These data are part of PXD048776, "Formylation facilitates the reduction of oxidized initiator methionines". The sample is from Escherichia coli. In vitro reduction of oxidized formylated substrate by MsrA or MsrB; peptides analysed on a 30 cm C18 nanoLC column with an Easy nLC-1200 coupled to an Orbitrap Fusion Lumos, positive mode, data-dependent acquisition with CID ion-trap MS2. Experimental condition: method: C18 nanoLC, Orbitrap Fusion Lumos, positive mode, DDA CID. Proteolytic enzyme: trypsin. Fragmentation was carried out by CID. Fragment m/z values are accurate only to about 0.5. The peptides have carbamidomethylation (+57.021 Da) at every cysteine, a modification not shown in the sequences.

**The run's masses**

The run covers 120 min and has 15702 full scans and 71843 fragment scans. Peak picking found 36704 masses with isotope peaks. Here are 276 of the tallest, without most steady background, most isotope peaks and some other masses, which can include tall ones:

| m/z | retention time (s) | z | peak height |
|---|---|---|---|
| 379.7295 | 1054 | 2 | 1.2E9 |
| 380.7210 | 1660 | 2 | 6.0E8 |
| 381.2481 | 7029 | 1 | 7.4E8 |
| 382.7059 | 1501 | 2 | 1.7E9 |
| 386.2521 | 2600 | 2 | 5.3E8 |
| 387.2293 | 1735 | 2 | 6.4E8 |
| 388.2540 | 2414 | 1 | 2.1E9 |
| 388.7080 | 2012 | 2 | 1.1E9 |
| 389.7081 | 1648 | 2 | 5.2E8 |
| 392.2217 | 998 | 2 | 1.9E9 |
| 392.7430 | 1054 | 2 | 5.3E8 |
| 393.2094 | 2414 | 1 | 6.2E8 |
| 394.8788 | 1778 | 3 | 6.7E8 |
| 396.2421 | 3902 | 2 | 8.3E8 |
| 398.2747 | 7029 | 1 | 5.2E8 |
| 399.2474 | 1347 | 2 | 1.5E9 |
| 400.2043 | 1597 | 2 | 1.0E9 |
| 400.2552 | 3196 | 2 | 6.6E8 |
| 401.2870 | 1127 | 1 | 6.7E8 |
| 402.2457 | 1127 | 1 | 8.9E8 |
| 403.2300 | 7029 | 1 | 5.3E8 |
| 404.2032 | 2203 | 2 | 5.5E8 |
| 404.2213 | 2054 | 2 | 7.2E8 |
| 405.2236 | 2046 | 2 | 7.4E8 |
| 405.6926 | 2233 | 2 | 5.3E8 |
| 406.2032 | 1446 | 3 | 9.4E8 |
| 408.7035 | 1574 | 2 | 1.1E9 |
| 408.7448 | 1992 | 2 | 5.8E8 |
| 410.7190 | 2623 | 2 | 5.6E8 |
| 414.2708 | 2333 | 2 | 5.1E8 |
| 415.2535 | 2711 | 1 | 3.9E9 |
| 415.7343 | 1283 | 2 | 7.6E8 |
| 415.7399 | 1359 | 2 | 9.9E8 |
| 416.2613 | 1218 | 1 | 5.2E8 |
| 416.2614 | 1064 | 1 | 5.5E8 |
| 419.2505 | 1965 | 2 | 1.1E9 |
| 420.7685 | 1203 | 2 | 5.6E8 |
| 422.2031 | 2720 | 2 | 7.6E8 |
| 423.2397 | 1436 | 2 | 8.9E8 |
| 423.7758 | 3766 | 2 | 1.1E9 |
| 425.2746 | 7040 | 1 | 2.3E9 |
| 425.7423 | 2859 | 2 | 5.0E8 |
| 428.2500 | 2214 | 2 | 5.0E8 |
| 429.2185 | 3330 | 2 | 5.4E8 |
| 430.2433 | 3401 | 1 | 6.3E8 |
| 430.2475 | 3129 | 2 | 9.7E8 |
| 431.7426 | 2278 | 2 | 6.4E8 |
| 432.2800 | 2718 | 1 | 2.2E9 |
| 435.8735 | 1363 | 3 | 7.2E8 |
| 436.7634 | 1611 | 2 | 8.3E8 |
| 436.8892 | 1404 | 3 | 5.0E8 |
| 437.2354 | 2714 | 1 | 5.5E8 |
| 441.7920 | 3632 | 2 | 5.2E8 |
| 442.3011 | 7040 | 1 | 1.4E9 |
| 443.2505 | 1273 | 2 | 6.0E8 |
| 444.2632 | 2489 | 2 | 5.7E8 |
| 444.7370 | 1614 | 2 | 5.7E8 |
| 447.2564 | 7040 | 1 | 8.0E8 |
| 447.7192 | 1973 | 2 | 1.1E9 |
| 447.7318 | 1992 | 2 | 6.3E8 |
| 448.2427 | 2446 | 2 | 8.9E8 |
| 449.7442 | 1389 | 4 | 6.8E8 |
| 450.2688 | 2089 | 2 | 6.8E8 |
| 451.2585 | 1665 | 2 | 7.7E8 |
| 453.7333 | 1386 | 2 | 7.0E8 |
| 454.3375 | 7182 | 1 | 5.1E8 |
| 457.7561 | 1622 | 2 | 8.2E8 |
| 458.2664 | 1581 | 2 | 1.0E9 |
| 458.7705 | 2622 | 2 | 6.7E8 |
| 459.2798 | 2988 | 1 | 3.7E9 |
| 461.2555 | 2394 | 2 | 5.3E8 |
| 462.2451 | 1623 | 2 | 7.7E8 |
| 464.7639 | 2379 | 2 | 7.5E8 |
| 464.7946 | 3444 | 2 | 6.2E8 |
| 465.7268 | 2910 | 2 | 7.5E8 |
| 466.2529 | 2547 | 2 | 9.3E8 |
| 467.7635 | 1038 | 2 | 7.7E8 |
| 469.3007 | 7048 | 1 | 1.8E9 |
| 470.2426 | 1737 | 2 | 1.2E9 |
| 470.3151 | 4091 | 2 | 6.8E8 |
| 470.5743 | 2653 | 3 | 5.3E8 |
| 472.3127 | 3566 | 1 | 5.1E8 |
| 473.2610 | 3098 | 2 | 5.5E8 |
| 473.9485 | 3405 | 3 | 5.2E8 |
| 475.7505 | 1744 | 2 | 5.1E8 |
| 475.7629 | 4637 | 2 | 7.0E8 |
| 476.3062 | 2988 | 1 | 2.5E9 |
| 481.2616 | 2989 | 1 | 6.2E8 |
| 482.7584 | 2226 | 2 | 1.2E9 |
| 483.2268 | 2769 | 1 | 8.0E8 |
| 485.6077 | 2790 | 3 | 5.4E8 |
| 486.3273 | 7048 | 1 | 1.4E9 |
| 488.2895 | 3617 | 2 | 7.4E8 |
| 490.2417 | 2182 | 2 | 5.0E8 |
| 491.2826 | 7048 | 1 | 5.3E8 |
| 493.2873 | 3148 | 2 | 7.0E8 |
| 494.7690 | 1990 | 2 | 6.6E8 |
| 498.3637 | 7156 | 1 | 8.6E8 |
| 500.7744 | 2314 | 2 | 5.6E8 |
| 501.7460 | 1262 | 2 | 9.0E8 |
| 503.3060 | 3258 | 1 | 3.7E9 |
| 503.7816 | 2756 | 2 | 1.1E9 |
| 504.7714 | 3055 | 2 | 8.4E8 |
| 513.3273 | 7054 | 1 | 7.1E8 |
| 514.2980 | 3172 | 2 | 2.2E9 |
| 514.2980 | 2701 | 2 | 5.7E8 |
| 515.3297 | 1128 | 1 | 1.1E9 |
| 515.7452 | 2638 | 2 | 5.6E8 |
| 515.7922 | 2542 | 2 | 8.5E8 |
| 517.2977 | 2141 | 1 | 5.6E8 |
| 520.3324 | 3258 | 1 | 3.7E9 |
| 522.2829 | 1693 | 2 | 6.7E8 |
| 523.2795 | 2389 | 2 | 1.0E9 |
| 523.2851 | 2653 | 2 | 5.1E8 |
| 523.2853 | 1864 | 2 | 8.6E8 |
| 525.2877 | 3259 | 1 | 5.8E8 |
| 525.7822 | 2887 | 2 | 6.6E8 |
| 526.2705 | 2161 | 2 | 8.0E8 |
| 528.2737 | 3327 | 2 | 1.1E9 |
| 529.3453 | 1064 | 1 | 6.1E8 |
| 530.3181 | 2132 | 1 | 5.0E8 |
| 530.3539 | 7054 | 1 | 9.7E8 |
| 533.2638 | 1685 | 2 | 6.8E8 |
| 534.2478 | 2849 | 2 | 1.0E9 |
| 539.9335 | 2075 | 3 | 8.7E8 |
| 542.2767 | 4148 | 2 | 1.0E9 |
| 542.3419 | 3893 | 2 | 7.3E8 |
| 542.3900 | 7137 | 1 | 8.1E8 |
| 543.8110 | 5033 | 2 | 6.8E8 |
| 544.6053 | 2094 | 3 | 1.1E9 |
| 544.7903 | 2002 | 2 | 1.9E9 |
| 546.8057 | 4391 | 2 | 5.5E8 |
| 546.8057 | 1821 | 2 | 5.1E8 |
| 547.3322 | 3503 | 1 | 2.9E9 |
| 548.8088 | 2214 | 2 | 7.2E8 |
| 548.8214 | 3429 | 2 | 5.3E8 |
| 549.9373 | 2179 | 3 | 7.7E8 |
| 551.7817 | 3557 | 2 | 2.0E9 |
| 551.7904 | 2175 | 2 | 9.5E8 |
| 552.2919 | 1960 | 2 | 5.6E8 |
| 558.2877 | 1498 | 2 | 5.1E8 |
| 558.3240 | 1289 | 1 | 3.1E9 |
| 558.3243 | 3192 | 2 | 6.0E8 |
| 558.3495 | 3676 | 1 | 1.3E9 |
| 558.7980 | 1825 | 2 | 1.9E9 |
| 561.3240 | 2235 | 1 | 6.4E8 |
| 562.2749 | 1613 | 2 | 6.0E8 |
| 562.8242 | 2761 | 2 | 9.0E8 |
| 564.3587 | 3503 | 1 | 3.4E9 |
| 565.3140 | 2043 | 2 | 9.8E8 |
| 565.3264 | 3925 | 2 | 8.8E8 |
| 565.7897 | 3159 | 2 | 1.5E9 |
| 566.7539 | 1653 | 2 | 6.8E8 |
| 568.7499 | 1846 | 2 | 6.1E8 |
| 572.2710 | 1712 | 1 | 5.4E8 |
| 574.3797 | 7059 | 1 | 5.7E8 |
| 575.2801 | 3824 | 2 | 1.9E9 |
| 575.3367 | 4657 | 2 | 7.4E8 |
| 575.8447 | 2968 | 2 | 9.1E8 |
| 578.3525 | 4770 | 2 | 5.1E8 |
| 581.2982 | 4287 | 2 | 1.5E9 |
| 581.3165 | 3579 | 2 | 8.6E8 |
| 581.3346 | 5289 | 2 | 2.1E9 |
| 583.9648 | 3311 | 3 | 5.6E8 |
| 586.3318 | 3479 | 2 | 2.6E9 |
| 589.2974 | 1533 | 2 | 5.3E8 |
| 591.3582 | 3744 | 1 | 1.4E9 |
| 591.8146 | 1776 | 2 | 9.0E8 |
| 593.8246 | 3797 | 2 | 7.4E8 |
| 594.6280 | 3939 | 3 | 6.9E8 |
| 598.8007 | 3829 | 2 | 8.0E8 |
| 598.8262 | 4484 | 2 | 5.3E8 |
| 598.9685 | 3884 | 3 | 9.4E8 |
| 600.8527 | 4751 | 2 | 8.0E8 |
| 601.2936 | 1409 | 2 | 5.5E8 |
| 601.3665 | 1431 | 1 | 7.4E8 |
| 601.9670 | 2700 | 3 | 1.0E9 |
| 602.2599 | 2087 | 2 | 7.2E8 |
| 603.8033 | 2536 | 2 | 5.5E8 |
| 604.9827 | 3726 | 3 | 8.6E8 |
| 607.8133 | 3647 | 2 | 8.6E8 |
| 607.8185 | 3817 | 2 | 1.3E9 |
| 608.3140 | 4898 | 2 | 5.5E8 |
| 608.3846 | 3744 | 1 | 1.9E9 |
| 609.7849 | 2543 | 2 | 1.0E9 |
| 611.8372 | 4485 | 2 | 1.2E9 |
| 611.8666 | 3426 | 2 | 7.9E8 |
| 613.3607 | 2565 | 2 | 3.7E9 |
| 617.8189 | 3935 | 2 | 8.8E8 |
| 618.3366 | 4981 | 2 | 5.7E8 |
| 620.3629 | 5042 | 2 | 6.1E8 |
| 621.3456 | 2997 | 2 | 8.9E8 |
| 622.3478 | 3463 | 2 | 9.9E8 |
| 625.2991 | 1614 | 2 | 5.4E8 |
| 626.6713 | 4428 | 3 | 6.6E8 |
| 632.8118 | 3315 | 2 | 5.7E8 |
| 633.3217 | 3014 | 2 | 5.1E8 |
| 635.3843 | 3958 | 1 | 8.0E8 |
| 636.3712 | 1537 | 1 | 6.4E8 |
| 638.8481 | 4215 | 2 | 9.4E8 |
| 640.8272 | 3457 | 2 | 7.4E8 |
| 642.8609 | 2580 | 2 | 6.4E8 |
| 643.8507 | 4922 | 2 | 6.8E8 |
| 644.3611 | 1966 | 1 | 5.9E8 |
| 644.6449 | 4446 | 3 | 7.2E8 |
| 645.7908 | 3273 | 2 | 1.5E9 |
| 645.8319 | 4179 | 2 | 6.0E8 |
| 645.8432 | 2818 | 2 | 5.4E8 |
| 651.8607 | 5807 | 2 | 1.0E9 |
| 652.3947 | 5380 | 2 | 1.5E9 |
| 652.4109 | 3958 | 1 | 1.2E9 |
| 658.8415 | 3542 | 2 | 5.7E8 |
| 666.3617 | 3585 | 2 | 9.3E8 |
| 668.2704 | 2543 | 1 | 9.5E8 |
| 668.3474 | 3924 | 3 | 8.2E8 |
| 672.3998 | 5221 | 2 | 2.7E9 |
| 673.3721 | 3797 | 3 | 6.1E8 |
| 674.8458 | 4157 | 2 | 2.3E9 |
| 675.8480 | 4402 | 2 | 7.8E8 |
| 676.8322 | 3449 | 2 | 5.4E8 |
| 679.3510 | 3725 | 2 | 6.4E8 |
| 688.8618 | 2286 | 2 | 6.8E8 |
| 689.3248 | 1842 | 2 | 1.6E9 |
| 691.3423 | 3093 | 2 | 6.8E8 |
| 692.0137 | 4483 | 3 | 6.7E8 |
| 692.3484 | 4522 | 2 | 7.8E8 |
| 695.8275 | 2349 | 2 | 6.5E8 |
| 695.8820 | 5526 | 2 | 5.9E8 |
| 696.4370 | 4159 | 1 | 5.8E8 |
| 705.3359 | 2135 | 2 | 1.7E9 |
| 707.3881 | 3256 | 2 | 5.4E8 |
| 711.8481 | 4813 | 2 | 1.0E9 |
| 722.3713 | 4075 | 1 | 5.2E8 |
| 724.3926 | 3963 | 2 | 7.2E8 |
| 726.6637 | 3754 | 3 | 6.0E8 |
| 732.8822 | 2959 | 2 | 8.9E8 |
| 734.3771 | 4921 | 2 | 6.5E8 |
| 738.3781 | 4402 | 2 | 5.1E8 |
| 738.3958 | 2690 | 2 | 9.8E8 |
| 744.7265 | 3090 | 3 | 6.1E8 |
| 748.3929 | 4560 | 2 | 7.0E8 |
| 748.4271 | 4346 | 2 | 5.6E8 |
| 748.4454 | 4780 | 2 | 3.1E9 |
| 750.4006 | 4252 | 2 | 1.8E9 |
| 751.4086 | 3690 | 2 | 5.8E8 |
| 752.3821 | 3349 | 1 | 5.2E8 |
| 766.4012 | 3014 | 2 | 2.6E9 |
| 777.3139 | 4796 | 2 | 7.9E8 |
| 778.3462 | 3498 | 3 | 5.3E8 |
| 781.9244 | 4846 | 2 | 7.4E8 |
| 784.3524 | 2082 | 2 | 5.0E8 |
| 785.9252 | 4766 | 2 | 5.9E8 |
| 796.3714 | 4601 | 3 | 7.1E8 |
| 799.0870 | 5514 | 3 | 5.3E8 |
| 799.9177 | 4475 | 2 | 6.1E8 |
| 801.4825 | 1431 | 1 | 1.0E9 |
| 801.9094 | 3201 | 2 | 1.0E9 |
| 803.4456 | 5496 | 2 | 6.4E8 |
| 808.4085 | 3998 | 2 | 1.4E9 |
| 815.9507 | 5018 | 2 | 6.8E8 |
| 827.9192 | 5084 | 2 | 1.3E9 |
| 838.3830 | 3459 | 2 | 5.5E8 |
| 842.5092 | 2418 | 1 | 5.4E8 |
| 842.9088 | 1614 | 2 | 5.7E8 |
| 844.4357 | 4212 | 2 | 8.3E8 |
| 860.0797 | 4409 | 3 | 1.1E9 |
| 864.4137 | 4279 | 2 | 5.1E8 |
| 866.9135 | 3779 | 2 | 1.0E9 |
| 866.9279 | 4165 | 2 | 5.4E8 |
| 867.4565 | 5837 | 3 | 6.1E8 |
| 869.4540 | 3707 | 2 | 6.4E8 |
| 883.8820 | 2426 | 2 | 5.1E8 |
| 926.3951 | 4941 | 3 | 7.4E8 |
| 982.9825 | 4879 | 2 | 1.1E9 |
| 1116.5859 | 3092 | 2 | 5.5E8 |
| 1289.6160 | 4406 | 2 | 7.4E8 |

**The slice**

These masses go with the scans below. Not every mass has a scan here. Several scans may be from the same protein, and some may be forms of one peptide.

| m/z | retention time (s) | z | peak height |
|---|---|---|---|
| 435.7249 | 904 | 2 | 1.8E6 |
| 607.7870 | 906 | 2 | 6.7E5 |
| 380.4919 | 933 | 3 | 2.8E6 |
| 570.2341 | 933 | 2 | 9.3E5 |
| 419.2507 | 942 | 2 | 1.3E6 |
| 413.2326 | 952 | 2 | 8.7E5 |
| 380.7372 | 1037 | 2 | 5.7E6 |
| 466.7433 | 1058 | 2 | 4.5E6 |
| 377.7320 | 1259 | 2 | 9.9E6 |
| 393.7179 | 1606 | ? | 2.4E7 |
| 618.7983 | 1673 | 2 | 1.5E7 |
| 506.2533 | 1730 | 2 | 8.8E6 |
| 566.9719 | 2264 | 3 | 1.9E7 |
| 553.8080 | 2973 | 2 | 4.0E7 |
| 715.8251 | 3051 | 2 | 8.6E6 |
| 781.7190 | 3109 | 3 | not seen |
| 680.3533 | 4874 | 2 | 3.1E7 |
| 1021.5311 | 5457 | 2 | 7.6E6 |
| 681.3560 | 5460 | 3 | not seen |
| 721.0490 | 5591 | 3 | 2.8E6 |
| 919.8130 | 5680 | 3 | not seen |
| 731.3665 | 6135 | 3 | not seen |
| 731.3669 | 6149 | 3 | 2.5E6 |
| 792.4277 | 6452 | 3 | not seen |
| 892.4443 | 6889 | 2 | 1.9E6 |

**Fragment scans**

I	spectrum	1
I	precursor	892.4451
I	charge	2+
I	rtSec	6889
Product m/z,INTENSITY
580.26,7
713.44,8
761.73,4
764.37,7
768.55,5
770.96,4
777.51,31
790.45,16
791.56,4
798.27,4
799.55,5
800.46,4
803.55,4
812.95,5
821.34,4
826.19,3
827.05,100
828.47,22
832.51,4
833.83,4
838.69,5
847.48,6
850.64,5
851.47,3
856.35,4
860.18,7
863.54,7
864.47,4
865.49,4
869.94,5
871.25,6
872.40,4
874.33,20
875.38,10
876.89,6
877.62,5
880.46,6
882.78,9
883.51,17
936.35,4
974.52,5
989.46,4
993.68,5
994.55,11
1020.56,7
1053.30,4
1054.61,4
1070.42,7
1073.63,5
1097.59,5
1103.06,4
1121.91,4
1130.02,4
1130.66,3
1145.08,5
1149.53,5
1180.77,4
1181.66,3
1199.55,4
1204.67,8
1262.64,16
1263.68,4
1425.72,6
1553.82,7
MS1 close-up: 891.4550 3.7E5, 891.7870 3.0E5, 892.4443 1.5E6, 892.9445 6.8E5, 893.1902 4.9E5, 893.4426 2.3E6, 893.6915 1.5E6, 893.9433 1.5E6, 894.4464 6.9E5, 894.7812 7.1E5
Putative IDs:
* FGVEM[Oxidation]PITEEIYQVL (confidence 99%)
From: Glycerol-3-phosphate dehydrogenase [NAD(P)+] (gpsA, P0A6S9)
Fragment assignments: {"580.26": "b5", "764.37": "y6", "790.45": "b7", "791.56": "b7 isotope", "883.51": "precursor-H2O^2", "994.55": "y8", "1020.56": "b9", "1149.53": "b10", "1204.67": "y10", "1262.64": "b11", "1263.68": "b11 isotope", "1425.72": "b12", "1553.82": "b13"}

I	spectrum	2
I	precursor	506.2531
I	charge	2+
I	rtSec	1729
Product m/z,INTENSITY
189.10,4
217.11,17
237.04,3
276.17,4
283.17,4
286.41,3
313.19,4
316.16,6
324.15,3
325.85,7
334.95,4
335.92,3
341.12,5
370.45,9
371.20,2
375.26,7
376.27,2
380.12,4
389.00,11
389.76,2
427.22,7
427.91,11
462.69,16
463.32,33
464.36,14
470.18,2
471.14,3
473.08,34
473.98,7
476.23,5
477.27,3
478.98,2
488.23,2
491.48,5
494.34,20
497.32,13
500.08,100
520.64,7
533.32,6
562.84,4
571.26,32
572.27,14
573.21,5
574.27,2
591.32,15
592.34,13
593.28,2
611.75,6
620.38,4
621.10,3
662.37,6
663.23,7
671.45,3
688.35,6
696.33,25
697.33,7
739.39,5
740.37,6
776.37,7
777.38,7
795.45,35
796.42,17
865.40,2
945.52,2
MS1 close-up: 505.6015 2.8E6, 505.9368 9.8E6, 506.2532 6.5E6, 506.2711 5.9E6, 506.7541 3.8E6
Putative IDs:
* SEVYSEAVK (confidence 75%)
* something else (confidence 25%)
From: mRNA interferase toxin RelE (relE, P0C077), if the peptide is right
Fragment assignments: {"189.10": "a2", "217.11": "b2", "316.16": "b3", "462.69": "y8^2", "497.32": "precursor-H2O^2", "533.32": "y5", "696.33": "y6", "697.33": "y6 isotope", "777.38": "y7-H2O", "795.45": "y7", "796.42": "y7 isotope", "865.40": "b8"}

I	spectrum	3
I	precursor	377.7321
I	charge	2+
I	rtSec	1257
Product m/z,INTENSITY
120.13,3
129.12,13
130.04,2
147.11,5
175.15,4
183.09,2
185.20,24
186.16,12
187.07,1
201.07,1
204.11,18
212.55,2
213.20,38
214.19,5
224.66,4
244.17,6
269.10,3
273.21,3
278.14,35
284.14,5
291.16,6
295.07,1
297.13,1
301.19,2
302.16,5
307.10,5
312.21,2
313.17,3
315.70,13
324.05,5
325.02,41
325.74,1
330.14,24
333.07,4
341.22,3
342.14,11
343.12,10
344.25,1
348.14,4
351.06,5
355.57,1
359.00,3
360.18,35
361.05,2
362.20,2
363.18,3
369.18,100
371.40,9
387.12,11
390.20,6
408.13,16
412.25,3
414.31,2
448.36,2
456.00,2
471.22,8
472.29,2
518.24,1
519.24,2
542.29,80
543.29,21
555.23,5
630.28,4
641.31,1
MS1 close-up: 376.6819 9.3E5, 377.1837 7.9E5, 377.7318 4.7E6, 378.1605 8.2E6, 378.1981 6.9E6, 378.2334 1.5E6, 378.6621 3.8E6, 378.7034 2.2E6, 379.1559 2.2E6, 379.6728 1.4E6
Putative IDs:
* IVAGAPAR (confidence 99%)
From: Glycerol dehydrogenase (gldA, P0A9S5)
Fragment assignments: {"175.15": "y1", "185.20": "a2", "213.20": "b2", "284.14": "b3", "313.17": "a4", "341.22": "b4", "412.25": "b5", "471.22": "y5", "472.29": "y5 isotope", "542.29": "y6", "543.29": "y6 isotope"}

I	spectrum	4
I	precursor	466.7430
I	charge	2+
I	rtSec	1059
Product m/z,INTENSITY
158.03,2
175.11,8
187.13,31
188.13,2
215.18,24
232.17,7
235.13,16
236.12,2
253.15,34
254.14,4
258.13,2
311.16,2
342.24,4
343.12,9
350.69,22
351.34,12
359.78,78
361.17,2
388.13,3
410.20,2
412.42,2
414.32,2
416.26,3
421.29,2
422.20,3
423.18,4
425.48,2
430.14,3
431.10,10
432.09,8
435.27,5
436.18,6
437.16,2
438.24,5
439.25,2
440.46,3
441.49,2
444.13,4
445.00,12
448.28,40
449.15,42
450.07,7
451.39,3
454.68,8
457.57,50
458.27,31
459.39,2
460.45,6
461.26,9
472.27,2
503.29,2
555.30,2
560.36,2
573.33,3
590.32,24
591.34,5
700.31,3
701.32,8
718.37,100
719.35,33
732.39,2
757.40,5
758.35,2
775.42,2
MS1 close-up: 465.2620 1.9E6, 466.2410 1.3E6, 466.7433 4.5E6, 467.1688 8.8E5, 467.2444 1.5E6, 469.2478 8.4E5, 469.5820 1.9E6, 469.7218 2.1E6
Putative IDs:
* TLKDDQGR (confidence 99%)
From: 23S rRNA 5-hydroxycytidine C2501 synthase (rlhA, P76104)
Fragment assignments: {"175.11": "y1", "187.13": "a2", "215.18": "b2", "232.17": "y2", "342.24": "y3-H2O", "343.12": "b3 or y3-NH3", "350.69": "y6-H2O^2", "359.78": "y6^2", "416.26": "y7^2", "457.57": "precursor-H2O^2", "555.30": "b5-H2O", "573.33": "b5", "590.32": "y5", "591.34": "y5 isotope", "700.31": "y6-H2O", "701.32": "b6", "718.37": "y6", "719.35": "y6 isotope"}

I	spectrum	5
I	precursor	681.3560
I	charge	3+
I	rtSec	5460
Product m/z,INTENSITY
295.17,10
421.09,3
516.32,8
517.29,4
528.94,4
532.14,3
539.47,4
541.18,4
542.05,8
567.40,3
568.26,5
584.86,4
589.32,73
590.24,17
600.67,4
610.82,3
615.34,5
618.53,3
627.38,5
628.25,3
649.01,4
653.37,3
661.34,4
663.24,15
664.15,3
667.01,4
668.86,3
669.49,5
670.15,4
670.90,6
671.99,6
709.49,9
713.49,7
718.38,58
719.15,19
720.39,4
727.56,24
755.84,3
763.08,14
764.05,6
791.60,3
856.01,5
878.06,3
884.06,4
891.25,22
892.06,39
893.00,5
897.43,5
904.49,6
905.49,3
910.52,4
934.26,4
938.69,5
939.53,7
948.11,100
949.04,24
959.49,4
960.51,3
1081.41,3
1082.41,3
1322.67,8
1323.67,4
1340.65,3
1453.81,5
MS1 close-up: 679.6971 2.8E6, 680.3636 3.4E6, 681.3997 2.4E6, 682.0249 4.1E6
Putative IDs:
* GLAGNEPATVDIDSIPGFIR (confidence 90%)
From: L-serine dehydratase 1 (sdaA, P16095)
Fragment assignments: {"295.17": "y5^2", "542.05": "b6", "589.32": "y5", "590.24": "y5 isotope", "627.38": "b13^2", "667.01": "y12^2", "670.90": "b14^2", "718.38": "b15-H2O^2", "727.56": "b15^2", "878.06": "b18^2", "892.06": "y17-H2O^2", "904.49": "y8", "905.49": "y8 isotope", "910.52": "b10", "1340.65": "b14", "1453.81": "b15"}

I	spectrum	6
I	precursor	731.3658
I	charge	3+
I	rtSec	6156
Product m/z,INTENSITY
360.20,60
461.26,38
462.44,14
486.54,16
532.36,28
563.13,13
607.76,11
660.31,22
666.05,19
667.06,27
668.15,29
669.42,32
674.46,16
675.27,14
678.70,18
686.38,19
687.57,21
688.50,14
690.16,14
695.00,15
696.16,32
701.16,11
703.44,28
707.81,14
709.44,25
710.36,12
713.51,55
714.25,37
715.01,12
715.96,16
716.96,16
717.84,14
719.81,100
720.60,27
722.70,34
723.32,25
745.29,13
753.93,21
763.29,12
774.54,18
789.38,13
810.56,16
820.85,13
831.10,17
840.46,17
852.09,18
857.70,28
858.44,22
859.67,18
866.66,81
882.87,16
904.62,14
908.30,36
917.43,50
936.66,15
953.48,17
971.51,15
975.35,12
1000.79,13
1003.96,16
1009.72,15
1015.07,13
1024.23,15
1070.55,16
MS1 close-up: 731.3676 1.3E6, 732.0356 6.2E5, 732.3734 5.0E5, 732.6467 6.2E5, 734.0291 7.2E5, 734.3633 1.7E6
Putative IDs:
* QTIETIATLVDM[Oxidation]AEQATGQR (confidence 99%)
From: Fructokinase (mak, P23917)
Fragment assignments: {"360.20": "y3", "461.26": "y4", "462.44": "y4 isotope", "532.36": "y5", "660.31": "y6", "667.06": "b12^2", "686.38": "b6", "753.93": "y14^2", "789.38": "y7", "810.56": "y15^2", "831.10": "b15^2", "840.46": "b8-H2O", "858.44": "b8", "866.66": "b16^2", "917.43": "b17^2", "971.51": "b9", "1009.72": "b19^2", "1070.55": "b10"}

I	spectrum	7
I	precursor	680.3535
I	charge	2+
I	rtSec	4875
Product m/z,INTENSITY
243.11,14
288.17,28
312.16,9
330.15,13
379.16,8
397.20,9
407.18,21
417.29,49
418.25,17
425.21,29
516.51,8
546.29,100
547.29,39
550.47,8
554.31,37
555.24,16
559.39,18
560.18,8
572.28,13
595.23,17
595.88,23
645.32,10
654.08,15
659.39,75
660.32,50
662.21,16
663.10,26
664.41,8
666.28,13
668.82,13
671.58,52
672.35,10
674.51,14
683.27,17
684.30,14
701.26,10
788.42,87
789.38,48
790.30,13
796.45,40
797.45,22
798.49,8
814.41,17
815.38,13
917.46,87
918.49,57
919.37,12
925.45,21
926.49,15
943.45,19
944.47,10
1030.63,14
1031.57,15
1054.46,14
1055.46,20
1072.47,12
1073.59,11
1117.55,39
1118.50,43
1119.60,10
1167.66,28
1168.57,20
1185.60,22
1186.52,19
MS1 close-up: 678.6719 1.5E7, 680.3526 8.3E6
Putative IDs:
* ELSLEEIEEIR (confidence 99%)
From: tRNA hydroxylation protein P (trhP, P76403)
Fragment assignments: {"243.11": "b2", "288.17": "y2", "312.16": "b3-H2O", "330.15": "b3", "417.29": "y3", "418.25": "y3 isotope", "425.21": "b4-H2O", "546.29": "y4", "547.29": "y4 isotope", "554.31": "b5-H2O", "555.24": "b5-H2O isotope", "559.39": "y9^2", "572.28": "b5", "659.39": "y5", "671.58": "precursor-H2O^2", "683.27": "b6-H2O", "701.26": "b6", "788.42": "y6", "789.38": "y6 isotope", "796.45": "b7-H2O", "797.45": "b7-H2O isotope", "814.41": "b7", "917.46": "y7", "918.49": "y7 isotope", "925.45": "b8-H2O", "926.49": "b8-H2O isotope", "943.45": "b8", "944.47": "b8 isotope", "1030.63": "y8", "1054.46": "b9-H2O", "1072.47": "b9", "1117.55": "y9", "1167.66": "b10-H2O", "1168.57": "b10-H2O isotope", "1185.60": "b10", "1186.52": "b10 isotope"}

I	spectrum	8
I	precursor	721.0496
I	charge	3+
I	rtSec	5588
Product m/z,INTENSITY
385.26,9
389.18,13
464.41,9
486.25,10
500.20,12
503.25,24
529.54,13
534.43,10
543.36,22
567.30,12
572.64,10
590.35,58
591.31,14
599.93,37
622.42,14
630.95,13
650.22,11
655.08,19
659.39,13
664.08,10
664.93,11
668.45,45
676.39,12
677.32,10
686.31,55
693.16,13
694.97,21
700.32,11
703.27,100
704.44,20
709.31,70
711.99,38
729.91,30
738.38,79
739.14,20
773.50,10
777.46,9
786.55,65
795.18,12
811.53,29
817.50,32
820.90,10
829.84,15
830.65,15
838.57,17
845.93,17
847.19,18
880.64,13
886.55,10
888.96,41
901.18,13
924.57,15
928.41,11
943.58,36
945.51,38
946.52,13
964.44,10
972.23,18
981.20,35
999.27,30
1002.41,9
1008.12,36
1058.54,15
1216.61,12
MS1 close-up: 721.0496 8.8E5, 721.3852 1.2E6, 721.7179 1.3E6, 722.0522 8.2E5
Putative IDs:
* AEALTSISQTTLQNLSNLEK (confidence 99%)
From: D-lactate dehydrogenase (ldhA, P52643)
Fragment assignments: {"385.26": "b4", "389.18": "y3", "486.25": "b5", "503.25": "y4", "543.36": "b11-H2O^2", "590.35": "y5", "591.31": "y5 isotope", "599.93": "b12-H2O^2", "630.95": "y11^2", "664.08": "b13-H2O^2", "686.31": "b7", "694.97": "y12^2", "703.27": "y6", "704.44": "y6 isotope", "729.91": "b14^2", "738.38": "y13^2", "773.50": "b8", "777.46": "b15-H2O^2", "786.55": "b15^2", "795.18": "y14^2", "817.50": "y7", "820.90": "b16-H2O^2", "838.57": "y15^2", "888.96": "y16^2", "943.58": "b18^2", "945.51": "y8", "946.52": "y8 isotope", "981.20": "y18^2", "999.27": "b19-H2O^2", "1002.41": "b10", "1008.12": "b19^2", "1058.54": "y9", "1216.61": "b12"}

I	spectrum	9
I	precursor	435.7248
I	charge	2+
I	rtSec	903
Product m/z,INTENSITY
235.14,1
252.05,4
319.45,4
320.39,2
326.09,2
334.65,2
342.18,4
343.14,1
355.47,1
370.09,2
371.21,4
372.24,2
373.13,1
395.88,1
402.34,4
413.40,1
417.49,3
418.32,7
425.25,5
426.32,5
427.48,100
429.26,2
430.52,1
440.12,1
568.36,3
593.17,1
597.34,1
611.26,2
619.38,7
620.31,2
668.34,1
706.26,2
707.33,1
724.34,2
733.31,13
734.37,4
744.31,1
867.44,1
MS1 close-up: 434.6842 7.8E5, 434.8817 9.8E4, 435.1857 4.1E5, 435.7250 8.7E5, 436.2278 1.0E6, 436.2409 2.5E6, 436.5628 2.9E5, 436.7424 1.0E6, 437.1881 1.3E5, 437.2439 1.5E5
Putative IDs:
* HNASNSLK (confidence 99%)
From: 23S rRNA 5-hydroxycytidine C2501 synthase (rlhA, P76104)
Fragment assignments: {"252.05": "b2", "611.26": "b6", "619.38": "y6", "620.31": "y6 isotope", "706.26": "b7-H2O", "724.34": "b7", "733.31": "y7", "734.37": "y7 isotope"}

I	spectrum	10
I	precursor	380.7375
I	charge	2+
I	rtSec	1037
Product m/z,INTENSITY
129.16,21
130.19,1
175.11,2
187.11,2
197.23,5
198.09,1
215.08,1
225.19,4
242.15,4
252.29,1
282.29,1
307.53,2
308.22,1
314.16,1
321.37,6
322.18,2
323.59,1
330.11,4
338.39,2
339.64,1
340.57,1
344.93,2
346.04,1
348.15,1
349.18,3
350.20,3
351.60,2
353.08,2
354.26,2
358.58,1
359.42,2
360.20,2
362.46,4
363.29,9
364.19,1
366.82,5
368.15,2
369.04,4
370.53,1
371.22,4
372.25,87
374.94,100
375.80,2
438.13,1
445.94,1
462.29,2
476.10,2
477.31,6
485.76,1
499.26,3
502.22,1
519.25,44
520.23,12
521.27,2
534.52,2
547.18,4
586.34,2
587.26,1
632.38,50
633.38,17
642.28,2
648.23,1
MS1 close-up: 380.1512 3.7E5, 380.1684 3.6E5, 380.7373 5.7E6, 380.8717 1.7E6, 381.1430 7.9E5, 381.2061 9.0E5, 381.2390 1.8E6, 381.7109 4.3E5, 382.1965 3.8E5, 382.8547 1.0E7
Putative IDs:
* KLGSTVR (confidence 99%)
From: mRNA interferase toxin RelE (relE, P0C077)
Fragment assignments: {"225.19": "b2-NH3", "242.15": "b2", "368.15": "b4-H2O", "519.25": "y5", "520.23": "y5 isotope", "586.34": "b6", "587.26": "b6 isotope", "632.38": "y6", "633.38": "y6 isotope"}

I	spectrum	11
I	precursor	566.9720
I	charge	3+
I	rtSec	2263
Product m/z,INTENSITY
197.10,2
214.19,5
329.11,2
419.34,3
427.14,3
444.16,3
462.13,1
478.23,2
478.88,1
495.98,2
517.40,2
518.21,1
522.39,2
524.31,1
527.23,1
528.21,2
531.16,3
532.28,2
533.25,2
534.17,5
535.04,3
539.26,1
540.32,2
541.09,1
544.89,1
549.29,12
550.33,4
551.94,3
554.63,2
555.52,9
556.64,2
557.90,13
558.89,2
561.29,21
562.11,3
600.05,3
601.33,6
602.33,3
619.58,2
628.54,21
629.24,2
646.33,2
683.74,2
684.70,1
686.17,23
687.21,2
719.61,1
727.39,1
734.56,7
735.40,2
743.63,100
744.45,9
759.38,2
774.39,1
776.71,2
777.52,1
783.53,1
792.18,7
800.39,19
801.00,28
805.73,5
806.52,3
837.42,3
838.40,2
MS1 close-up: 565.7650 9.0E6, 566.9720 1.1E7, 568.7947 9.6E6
Putative IDs:
* VNDDGSRPVLEELKK (confidence 99%)
From: D-lactate dehydrogenase (ldhA, P52643)
Fragment assignments: {"214.19": "b2", "329.11": "b3", "427.14": "b4-NH3", "444.16": "b4", "478.23": "y8^2", "561.29": "precursor-H2O^3", "600.05": "y10^2", "628.54": "y11^2", "686.17": "y12^2", "743.63": "y13^2", "800.39": "y14^2"}

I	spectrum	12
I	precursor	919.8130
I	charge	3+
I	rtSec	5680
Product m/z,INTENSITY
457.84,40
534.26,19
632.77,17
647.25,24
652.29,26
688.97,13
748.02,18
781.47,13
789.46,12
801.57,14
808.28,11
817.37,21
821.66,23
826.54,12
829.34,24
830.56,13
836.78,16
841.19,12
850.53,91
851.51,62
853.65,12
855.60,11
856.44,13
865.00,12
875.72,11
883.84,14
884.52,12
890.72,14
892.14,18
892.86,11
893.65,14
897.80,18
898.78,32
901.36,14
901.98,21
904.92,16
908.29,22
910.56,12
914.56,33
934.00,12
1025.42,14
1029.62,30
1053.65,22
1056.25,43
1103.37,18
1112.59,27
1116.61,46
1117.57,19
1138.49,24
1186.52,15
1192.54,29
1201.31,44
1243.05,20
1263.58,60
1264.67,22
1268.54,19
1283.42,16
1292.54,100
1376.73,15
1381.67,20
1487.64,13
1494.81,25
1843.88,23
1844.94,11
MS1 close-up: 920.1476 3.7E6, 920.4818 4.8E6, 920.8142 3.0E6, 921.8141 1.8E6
Putative IDs:
* DLKPVVEMGPDALIM[Dioxidation]SDPGLIM[Oxidation]LVR (confidence 90%)
From: tRNA hydroxylation protein P (trhP, P76403)
Fragment assignments: {"457.84": "y8^2", "534.26": "y4", "647.25": "y5", "652.29": "b6", "781.47": "b7", "817.37": "y7", "821.66": "b15^2", "865.00": "b16^2", "884.52": "a8", "914.56": "y8", "1029.62": "y9", "1053.65": "y19^2", "1056.25": "b20^2", "1112.59": "b21^2", "1116.61": "y10", "1117.57": "y10 isotope", "1186.52": "b22^2", "1201.31": "y22^2", "1243.05": "b23^2", "1292.54": "b24^2", "1843.88": "b17", "1844.94": "b17 isotope"}

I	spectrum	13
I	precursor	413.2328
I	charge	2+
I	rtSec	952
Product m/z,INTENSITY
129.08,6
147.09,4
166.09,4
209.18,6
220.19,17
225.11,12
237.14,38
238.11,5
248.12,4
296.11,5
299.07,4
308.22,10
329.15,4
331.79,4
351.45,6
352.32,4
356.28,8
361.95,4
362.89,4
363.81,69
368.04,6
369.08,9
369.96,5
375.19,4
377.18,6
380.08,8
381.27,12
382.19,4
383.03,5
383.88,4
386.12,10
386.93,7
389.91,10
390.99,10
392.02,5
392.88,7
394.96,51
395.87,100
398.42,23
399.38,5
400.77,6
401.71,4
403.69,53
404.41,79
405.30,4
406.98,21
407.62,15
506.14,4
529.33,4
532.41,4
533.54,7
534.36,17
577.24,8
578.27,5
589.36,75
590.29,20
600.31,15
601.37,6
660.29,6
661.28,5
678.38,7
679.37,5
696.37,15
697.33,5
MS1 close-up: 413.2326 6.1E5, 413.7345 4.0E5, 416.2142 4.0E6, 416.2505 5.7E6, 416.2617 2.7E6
Putative IDs:
* VHGGNITK (confidence 99%)
From: H(+)/Cl(-) exchange transporter ClcA (clcA, P58244)
Fragment assignments: {"129.08": "y1-H2O", "147.09": "y1", "209.18": "a2", "237.14": "b2", "248.12": "y2", "363.81": "y7^2", "404.41": "precursor-H2O^2", "532.41": "y5", "589.36": "y6", "590.29": "y6 isotope"}

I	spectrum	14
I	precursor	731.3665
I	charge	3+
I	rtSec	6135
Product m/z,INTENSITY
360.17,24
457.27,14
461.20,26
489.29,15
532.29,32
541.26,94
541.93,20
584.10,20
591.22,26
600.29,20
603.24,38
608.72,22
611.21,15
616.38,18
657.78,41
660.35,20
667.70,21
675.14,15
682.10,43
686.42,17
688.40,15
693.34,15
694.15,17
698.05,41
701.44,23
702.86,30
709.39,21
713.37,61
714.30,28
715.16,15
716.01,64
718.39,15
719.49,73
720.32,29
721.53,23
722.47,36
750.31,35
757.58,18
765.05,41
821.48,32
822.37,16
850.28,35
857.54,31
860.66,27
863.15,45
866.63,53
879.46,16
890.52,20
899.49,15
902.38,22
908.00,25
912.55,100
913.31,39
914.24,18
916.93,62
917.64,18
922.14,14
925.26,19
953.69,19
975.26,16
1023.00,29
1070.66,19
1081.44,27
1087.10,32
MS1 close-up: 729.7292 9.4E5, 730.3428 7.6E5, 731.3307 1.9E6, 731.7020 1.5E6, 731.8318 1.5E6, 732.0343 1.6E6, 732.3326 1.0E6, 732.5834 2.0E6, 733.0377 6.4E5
The same precursor as scan 6 and at about the same time. The peaks in common include that scan's b6, b10, b16^2, y3, y4, y5 and y6.
Putative IDs:
* QTIETIATLVDM[Oxidation]AEQATGQR (confidence 99%)
From: Fructokinase (mak, P23917)
Fragment assignments: {"360.17": "y3", "461.20": "y4", "532.29": "y5", "611.21": "y11^2", "660.35": "y6", "667.70": "y12^2", "686.42": "b6", "718.39": "y13^2", "857.54": "b16-H2O^2", "866.63": "b16^2", "916.93": "b17^2", "1070.66": "b10"}

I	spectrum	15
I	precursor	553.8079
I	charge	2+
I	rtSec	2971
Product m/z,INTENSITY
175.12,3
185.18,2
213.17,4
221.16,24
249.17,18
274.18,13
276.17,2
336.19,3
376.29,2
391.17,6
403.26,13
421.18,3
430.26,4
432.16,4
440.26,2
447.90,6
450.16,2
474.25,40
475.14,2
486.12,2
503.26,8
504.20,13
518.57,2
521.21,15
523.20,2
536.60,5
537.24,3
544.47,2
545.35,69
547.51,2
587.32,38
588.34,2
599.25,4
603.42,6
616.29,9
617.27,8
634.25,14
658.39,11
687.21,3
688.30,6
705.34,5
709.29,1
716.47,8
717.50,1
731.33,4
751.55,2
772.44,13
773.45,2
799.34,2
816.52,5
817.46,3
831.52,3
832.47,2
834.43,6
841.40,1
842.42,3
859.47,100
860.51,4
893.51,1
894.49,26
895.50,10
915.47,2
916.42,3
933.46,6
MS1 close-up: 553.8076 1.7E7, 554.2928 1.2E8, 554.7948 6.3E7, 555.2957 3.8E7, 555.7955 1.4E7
Putative IDs:
* LVYQVIDEK (confidence 99%)
From: mRNA interferase toxin RelE (relE, P0C077)
Fragment assignments: {"185.18": "a2", "213.17": "b2", "276.17": "y2", "376.29": "b3", "391.17": "y3", "447.90": "y7^2", "504.20": "y4", "716.47": "b6", "717.50": "b6 isotope", "731.33": "y6", "831.52": "b7", "832.47": "b7 isotope", "894.49": "y7", "895.50": "y7 isotope"}

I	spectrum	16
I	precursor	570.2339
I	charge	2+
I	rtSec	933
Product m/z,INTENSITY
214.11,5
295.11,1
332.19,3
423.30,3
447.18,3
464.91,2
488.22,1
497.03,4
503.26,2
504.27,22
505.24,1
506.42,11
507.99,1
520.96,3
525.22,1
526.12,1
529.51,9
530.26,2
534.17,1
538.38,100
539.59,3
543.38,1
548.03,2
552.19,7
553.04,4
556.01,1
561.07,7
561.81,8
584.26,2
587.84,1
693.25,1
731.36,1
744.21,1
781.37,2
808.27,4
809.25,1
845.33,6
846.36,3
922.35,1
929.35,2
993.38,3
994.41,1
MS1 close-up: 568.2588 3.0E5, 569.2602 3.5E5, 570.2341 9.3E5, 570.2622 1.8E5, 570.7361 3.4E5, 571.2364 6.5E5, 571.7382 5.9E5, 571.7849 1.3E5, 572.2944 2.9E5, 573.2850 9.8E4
Putative IDs:
* FM[Oxidation]NM[Oxidation]HDNAK (confidence 99%)
From: 2,7-anhydro-N-acetylneuraminate hydratase (nanY, P39353)
Fragment assignments: {"332.19": "y3", "423.30": "y7^2", "447.18": "y4", "584.26": "y5", "693.25": "b5", "808.27": "b6", "809.25": "b6 isotope", "845.33": "y7", "846.36": "y7 isotope", "922.35": "b7", "993.38": "b8", "994.41": "b8 isotope"}

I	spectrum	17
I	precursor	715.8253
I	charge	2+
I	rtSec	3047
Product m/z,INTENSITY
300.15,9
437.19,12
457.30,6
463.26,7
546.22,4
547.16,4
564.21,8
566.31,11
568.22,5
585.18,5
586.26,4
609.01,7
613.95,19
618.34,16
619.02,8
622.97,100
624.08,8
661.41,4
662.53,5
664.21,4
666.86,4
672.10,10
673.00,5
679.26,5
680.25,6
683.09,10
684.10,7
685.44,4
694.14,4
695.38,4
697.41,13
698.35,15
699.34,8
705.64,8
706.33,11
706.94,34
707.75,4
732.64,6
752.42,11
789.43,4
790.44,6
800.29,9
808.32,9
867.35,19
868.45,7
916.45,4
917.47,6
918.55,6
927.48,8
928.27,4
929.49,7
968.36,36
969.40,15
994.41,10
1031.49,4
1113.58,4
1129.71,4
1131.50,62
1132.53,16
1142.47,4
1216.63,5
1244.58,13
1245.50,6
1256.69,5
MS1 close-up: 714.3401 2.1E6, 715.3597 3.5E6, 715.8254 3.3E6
Putative IDs:
* SVIYTDEGEFDR (confidence 99%)
From: Glycerol dehydrogenase (gldA, P0A9S5)
Fragment assignments: {"300.15": "b3", "437.19": "y3", "463.26": "b4", "546.22": "b5-H2O", "564.21": "b5", "566.31": "y4", "613.95": "y10-H2O^2", "622.97": "y10^2", "661.41": "b6-H2O", "679.26": "b6", "706.94": "precursor-H2O^2", "752.42": "y6", "790.44": "b7-H2O", "808.32": "b7", "867.35": "y7", "868.45": "y7 isotope", "968.36": "y8", "969.40": "y8 isotope", "994.41": "b9", "1131.50": "y9", "1132.53": "y9 isotope", "1244.58": "y10", "1245.50": "y10 isotope"}

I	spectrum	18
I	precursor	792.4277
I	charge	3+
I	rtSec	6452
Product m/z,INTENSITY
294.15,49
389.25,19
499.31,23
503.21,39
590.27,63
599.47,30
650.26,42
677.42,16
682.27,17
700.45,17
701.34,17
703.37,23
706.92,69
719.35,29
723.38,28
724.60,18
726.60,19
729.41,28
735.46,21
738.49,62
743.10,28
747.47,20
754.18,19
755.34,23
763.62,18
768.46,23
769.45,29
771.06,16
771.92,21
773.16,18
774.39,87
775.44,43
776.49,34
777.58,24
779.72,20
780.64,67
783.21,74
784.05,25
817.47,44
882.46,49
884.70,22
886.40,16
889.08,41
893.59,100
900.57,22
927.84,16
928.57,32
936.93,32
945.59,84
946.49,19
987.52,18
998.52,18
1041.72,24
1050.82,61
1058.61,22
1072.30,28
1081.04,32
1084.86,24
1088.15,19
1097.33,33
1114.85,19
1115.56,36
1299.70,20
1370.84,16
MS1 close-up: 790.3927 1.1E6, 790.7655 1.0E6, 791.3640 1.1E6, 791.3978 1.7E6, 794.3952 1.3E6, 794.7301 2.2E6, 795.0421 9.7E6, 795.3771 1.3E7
Relative to scan 8, this peptide measures about 214.13 Da heavier. Shared peaks include scan 8's y3, y4, y5, y6, y7, y9, y13^2 and y16^2. Moved by the same mass, divided by the ion's charge: that scan's b4 to 599.47 (b6 here), b5 to 700.45 (b7 here), b7 to 900.57 (b9 here), b8 to 987.52 (b10 here), b15^2 to 893.59 (b17^2 here).
Putative IDs:
* LTAEALTSISQTTLQNLSNLEK (confidence 99%)
From: D-lactate dehydrogenase (ldhA, P52643)
Fragment assignments: {"389.25": "y3", "503.21": "y4", "590.27": "y5", "599.47": "b6", "650.26": "b13-H2O^2", "700.45": "b7", "703.37": "y6", "706.92": "b14-H2O^2", "729.41": "y13-H2O^2", "738.49": "y13^2", "769.45": "b8-H2O", "771.06": "b15-H2O^2", "817.47": "y7", "882.46": "b9-H2O", "884.70": "b17-H2O^2", "889.08": "y16^2", "893.59": "b17^2", "900.57": "b9", "936.93": "b18^2", "945.59": "y8 or y17^2", "987.52": "b10", "1050.82": "b20^2", "1058.61": "y9", "1072.30": "y20-H2O^2", "1081.04": "y20^2", "1115.56": "b11 or b21^2", "1299.70": "b13-H2O"}

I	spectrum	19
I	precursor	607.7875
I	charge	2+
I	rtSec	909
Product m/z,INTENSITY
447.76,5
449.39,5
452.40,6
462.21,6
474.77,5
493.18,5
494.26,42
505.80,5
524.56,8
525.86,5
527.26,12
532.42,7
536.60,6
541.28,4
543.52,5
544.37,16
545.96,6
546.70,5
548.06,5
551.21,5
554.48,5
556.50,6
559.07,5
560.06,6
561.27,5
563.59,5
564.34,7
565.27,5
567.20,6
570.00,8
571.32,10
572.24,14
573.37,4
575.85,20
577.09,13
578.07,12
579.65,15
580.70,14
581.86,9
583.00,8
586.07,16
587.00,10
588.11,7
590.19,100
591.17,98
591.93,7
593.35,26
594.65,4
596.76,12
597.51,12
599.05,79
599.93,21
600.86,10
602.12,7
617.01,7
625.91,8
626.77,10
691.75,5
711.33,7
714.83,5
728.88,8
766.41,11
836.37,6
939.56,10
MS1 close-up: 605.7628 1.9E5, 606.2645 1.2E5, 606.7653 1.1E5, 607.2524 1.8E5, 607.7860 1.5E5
Putative IDs: no confident match

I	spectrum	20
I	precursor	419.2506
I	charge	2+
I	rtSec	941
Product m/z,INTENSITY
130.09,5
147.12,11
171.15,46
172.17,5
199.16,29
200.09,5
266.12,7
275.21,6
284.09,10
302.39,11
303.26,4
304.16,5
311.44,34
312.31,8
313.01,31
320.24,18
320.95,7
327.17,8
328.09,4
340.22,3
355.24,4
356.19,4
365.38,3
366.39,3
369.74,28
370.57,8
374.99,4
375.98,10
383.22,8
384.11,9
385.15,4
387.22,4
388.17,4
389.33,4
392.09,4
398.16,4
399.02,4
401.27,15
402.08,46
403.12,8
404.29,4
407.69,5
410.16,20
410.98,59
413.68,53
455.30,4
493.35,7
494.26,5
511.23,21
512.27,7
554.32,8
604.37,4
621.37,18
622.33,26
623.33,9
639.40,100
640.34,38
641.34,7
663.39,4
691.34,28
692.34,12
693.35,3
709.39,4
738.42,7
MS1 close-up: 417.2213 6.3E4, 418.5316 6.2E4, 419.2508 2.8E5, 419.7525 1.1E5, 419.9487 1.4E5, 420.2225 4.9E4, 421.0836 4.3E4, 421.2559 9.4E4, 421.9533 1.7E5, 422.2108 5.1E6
Putative IDs:
* VVQQVHK (confidence 99%)
From: Glucarate dehydratase-related protein (gudX, Q46915)
Fragment assignments: {"130.09": "y1-NH3", "147.12": "y1", "171.15": "a2", "199.16": "b2", "266.12": "y2-H2O", "284.09": "y2", "320.24": "y5^2", "327.17": "b3", "369.74": "y6^2", "383.22": "y3", "410.16": "precursor-H2O^2", "455.30": "b4", "511.23": "y4", "512.27": "y4 isotope", "554.32": "b5", "621.37": "y5-H2O", "622.33": "y5-NH3", "623.33": "y5-NH3 isotope", "639.40": "y5", "640.34": "y5 isotope", "663.39": "a6", "691.34": "b6", "692.34": "b6 isotope", "738.42": "y6"}

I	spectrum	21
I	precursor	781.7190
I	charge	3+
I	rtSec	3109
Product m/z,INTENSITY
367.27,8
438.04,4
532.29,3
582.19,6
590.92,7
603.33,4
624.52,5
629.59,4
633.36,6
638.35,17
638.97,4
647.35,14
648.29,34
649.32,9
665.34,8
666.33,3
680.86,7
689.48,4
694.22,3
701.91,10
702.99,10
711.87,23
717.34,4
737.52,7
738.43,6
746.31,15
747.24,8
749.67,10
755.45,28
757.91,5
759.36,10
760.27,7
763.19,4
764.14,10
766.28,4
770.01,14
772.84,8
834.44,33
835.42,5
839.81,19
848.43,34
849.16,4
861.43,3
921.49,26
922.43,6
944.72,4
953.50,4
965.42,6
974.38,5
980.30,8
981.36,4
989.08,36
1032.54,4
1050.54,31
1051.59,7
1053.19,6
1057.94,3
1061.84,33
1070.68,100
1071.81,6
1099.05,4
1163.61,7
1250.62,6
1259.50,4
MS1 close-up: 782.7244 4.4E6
Putative IDs:
* VESHLVEGNQSLESGEPLAYGK (confidence 99%)
From: Phospho-2-dehydro-3-deoxyheptonate aldolase, Phe-sensitive (aroG, P0AB92)
Fragment assignments: {"367.27": "y3", "590.92": "b11^2", "638.35": "b12-H2O^2", "647.35": "b12^2 or b6-H2O", "648.29": "y6", "649.32": "y6 isotope", "665.34": "b6", "666.33": "b6 isotope", "702.99": "b13-H2O^2", "711.87": "b13^2", "755.45": "b14^2", "759.36": "y7-H2O", "834.44": "y8", "835.42": "y8 isotope", "848.43": "b16^2", "921.49": "y9", "922.43": "y9 isotope", "953.50": "b18^2", "965.42": "b9", "989.08": "b19^2", "1032.54": "y10-H2O", "1050.54": "y10", "1051.59": "y10 isotope", "1057.94": "y20^2", "1070.68": "b20^2", "1099.05": "b21^2", "1163.61": "y11", "1250.62": "y12"}

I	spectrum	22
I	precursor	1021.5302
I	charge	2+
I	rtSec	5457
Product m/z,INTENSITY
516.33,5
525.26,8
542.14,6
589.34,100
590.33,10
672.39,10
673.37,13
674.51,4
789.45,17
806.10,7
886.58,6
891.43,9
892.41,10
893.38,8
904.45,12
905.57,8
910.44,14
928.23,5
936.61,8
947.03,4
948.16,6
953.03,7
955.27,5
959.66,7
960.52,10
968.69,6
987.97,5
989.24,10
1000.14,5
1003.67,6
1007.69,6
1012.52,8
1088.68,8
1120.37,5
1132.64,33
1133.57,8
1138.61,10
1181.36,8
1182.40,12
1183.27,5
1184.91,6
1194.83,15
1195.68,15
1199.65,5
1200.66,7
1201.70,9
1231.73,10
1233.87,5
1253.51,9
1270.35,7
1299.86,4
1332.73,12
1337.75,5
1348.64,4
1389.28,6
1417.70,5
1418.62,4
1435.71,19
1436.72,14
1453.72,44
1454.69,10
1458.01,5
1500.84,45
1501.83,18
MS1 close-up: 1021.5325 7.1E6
Same neutral mass as scan 5, in a different charge state and at about the same time. The peaks in common include scan 5's b6, b10, b15, y5 and y8.
Putative IDs:
* GLAGNEPATVDIDSIPGFIR (confidence 90%)
From: L-serine dehydratase 1 (sdaA, P16095)
Fragment assignments: {"525.26": "b6-NH3", "542.14": "b6", "589.34": "y5", "590.33": "y5 isotope", "789.45": "y7", "886.58": "y8-H2O", "904.45": "y8", "905.57": "y8 isotope", "910.44": "b10", "936.61": "y18^2", "1012.52": "precursor-H2O^2", "1132.64": "y10", "1133.57": "y10 isotope", "1138.61": "b12", "1231.73": "y11", "1253.51": "b13", "1332.73": "y12", "1435.71": "b15-H2O", "1453.72": "b15", "1454.69": "b15 isotope", "1500.84": "y14", "1501.83": "y14 isotope"}

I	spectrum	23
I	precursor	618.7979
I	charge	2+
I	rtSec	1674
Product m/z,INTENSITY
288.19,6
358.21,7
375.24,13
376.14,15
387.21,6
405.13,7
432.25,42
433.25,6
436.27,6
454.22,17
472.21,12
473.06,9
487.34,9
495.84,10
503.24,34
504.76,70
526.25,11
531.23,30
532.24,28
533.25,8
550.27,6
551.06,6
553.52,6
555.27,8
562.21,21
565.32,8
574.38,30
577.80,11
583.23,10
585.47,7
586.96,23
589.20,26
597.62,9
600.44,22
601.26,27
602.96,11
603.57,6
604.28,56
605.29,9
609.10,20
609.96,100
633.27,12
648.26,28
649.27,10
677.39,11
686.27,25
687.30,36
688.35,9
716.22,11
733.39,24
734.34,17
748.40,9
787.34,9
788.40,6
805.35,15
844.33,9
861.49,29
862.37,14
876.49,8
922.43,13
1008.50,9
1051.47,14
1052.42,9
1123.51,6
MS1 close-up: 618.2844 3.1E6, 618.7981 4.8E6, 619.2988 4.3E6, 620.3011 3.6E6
Putative IDs:
* IDM[Oxidation]QETAGSLR (confidence 99%)
From: 2,7-anhydro-N-acetylneuraminate hydratase (nanY, P39353)
Fragment assignments: {"288.19": "y2", "375.24": "y3", "376.14": "b3", "432.25": "y4", "433.25": "y4 isotope", "503.24": "y5", "504.76": "y9^2", "562.21": "y10^2", "604.28": "y6", "605.29": "y6 isotope", "609.96": "precursor-H2O^2", "633.27": "b5", "733.39": "y7", "787.34": "b7-H2O", "805.35": "b7", "844.33": "b8-H2O", "861.49": "y8", "1008.50": "y9", "1123.51": "y10"}

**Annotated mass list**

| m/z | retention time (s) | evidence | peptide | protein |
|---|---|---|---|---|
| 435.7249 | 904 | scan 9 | HNASNSLK | rlhA |
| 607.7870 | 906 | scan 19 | no label | - |
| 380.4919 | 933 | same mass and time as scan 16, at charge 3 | FM[Oxidation]NM[Oxidation]HDNAK | nanY |
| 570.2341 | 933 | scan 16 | FM[Oxidation]NM[Oxidation]HDNAK | nanY |
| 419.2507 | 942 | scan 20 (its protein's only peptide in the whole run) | VVQQVHK | gudX (rests on one peptide) |
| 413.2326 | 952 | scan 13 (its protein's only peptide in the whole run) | VHGGNITK | clcA (rests on one peptide) |
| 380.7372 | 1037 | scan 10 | KLGSTVR | relE |
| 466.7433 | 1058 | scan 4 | TLKDDQGR | rlhA |
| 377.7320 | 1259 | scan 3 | IVAGAPAR | gldA |
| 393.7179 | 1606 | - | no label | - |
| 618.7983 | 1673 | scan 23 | IDM[Oxidation]QETAGSLR | nanY |
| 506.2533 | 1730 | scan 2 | SEVYSEAVK (uncertain) | relE, if the peptide is right |
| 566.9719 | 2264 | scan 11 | VNDDGSRPVLEELKK | ldhA |
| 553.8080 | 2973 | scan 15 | LVYQVIDEK | relE |
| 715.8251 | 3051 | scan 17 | SVIYTDEGEFDR | gldA |
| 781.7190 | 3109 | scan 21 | VESHLVEGNQSLESGEPLAYGK | aroG |
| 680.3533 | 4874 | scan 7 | ELSLEEIEEIR | trhP |
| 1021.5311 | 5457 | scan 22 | GLAGNEPATVDIDSIPGFIR | sdaA |
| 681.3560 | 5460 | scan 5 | GLAGNEPATVDIDSIPGFIR | sdaA |
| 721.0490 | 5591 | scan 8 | AEALTSISQTTLQNLSNLEK | ldhA |
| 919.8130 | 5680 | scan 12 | DLKPVVEMGPDALIM[Dioxidation]SDPGLIM[Oxidation]LVR | trhP |
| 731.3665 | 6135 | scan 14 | QTIETIATLVDM[Oxidation]AEQATGQR | mak |
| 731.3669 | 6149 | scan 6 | QTIETIATLVDM[Oxidation]AEQATGQR | mak |
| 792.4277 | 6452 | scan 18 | LTAEALTSISQTTLQNLSNLEK | ldhA |
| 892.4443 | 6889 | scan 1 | FGVEM[Oxidation]PITEEIYQVL | gpsA |

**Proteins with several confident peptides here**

- Scans 3 and 17: 2 peptides of Glycerol dehydrogenase (gldA, P0A9S5). These scans cover residues 128-139 and 156-163 of its 367 residues.
- Scans 4 and 9: 2 peptides of 23S rRNA 5-hydroxycytidine C2501 synthase (rlhA, P76104). These scans cover residues 42-49 and 201-208 of its 653 residues.
- Scans 7 and 12: 2 peptides of tRNA hydroxylation protein P (trhP, P76403). These scans cover residues 81-105 and 143-153 of its 453 residues.
- Scans 8, 11 and 18: 3 peptides of D-lactate dehydrogenase (ldhA, P52643). These scans cover residues 52-66 and 299-320 of its 329 residues.
- Scans 10 and 15: 2 peptides of mRNA interferase toxin RelE (relE, P0C077). These scans cover residues 17-23 and 62-70 of its 95 residues. Scan 2 may belong here too.
- Scans 16 and 23: 2 peptides of 2,7-anhydro-N-acetylneuraminate hydratase (nanY, P39353). These scans cover residues 19-27 and 251-261 of its 372 residues.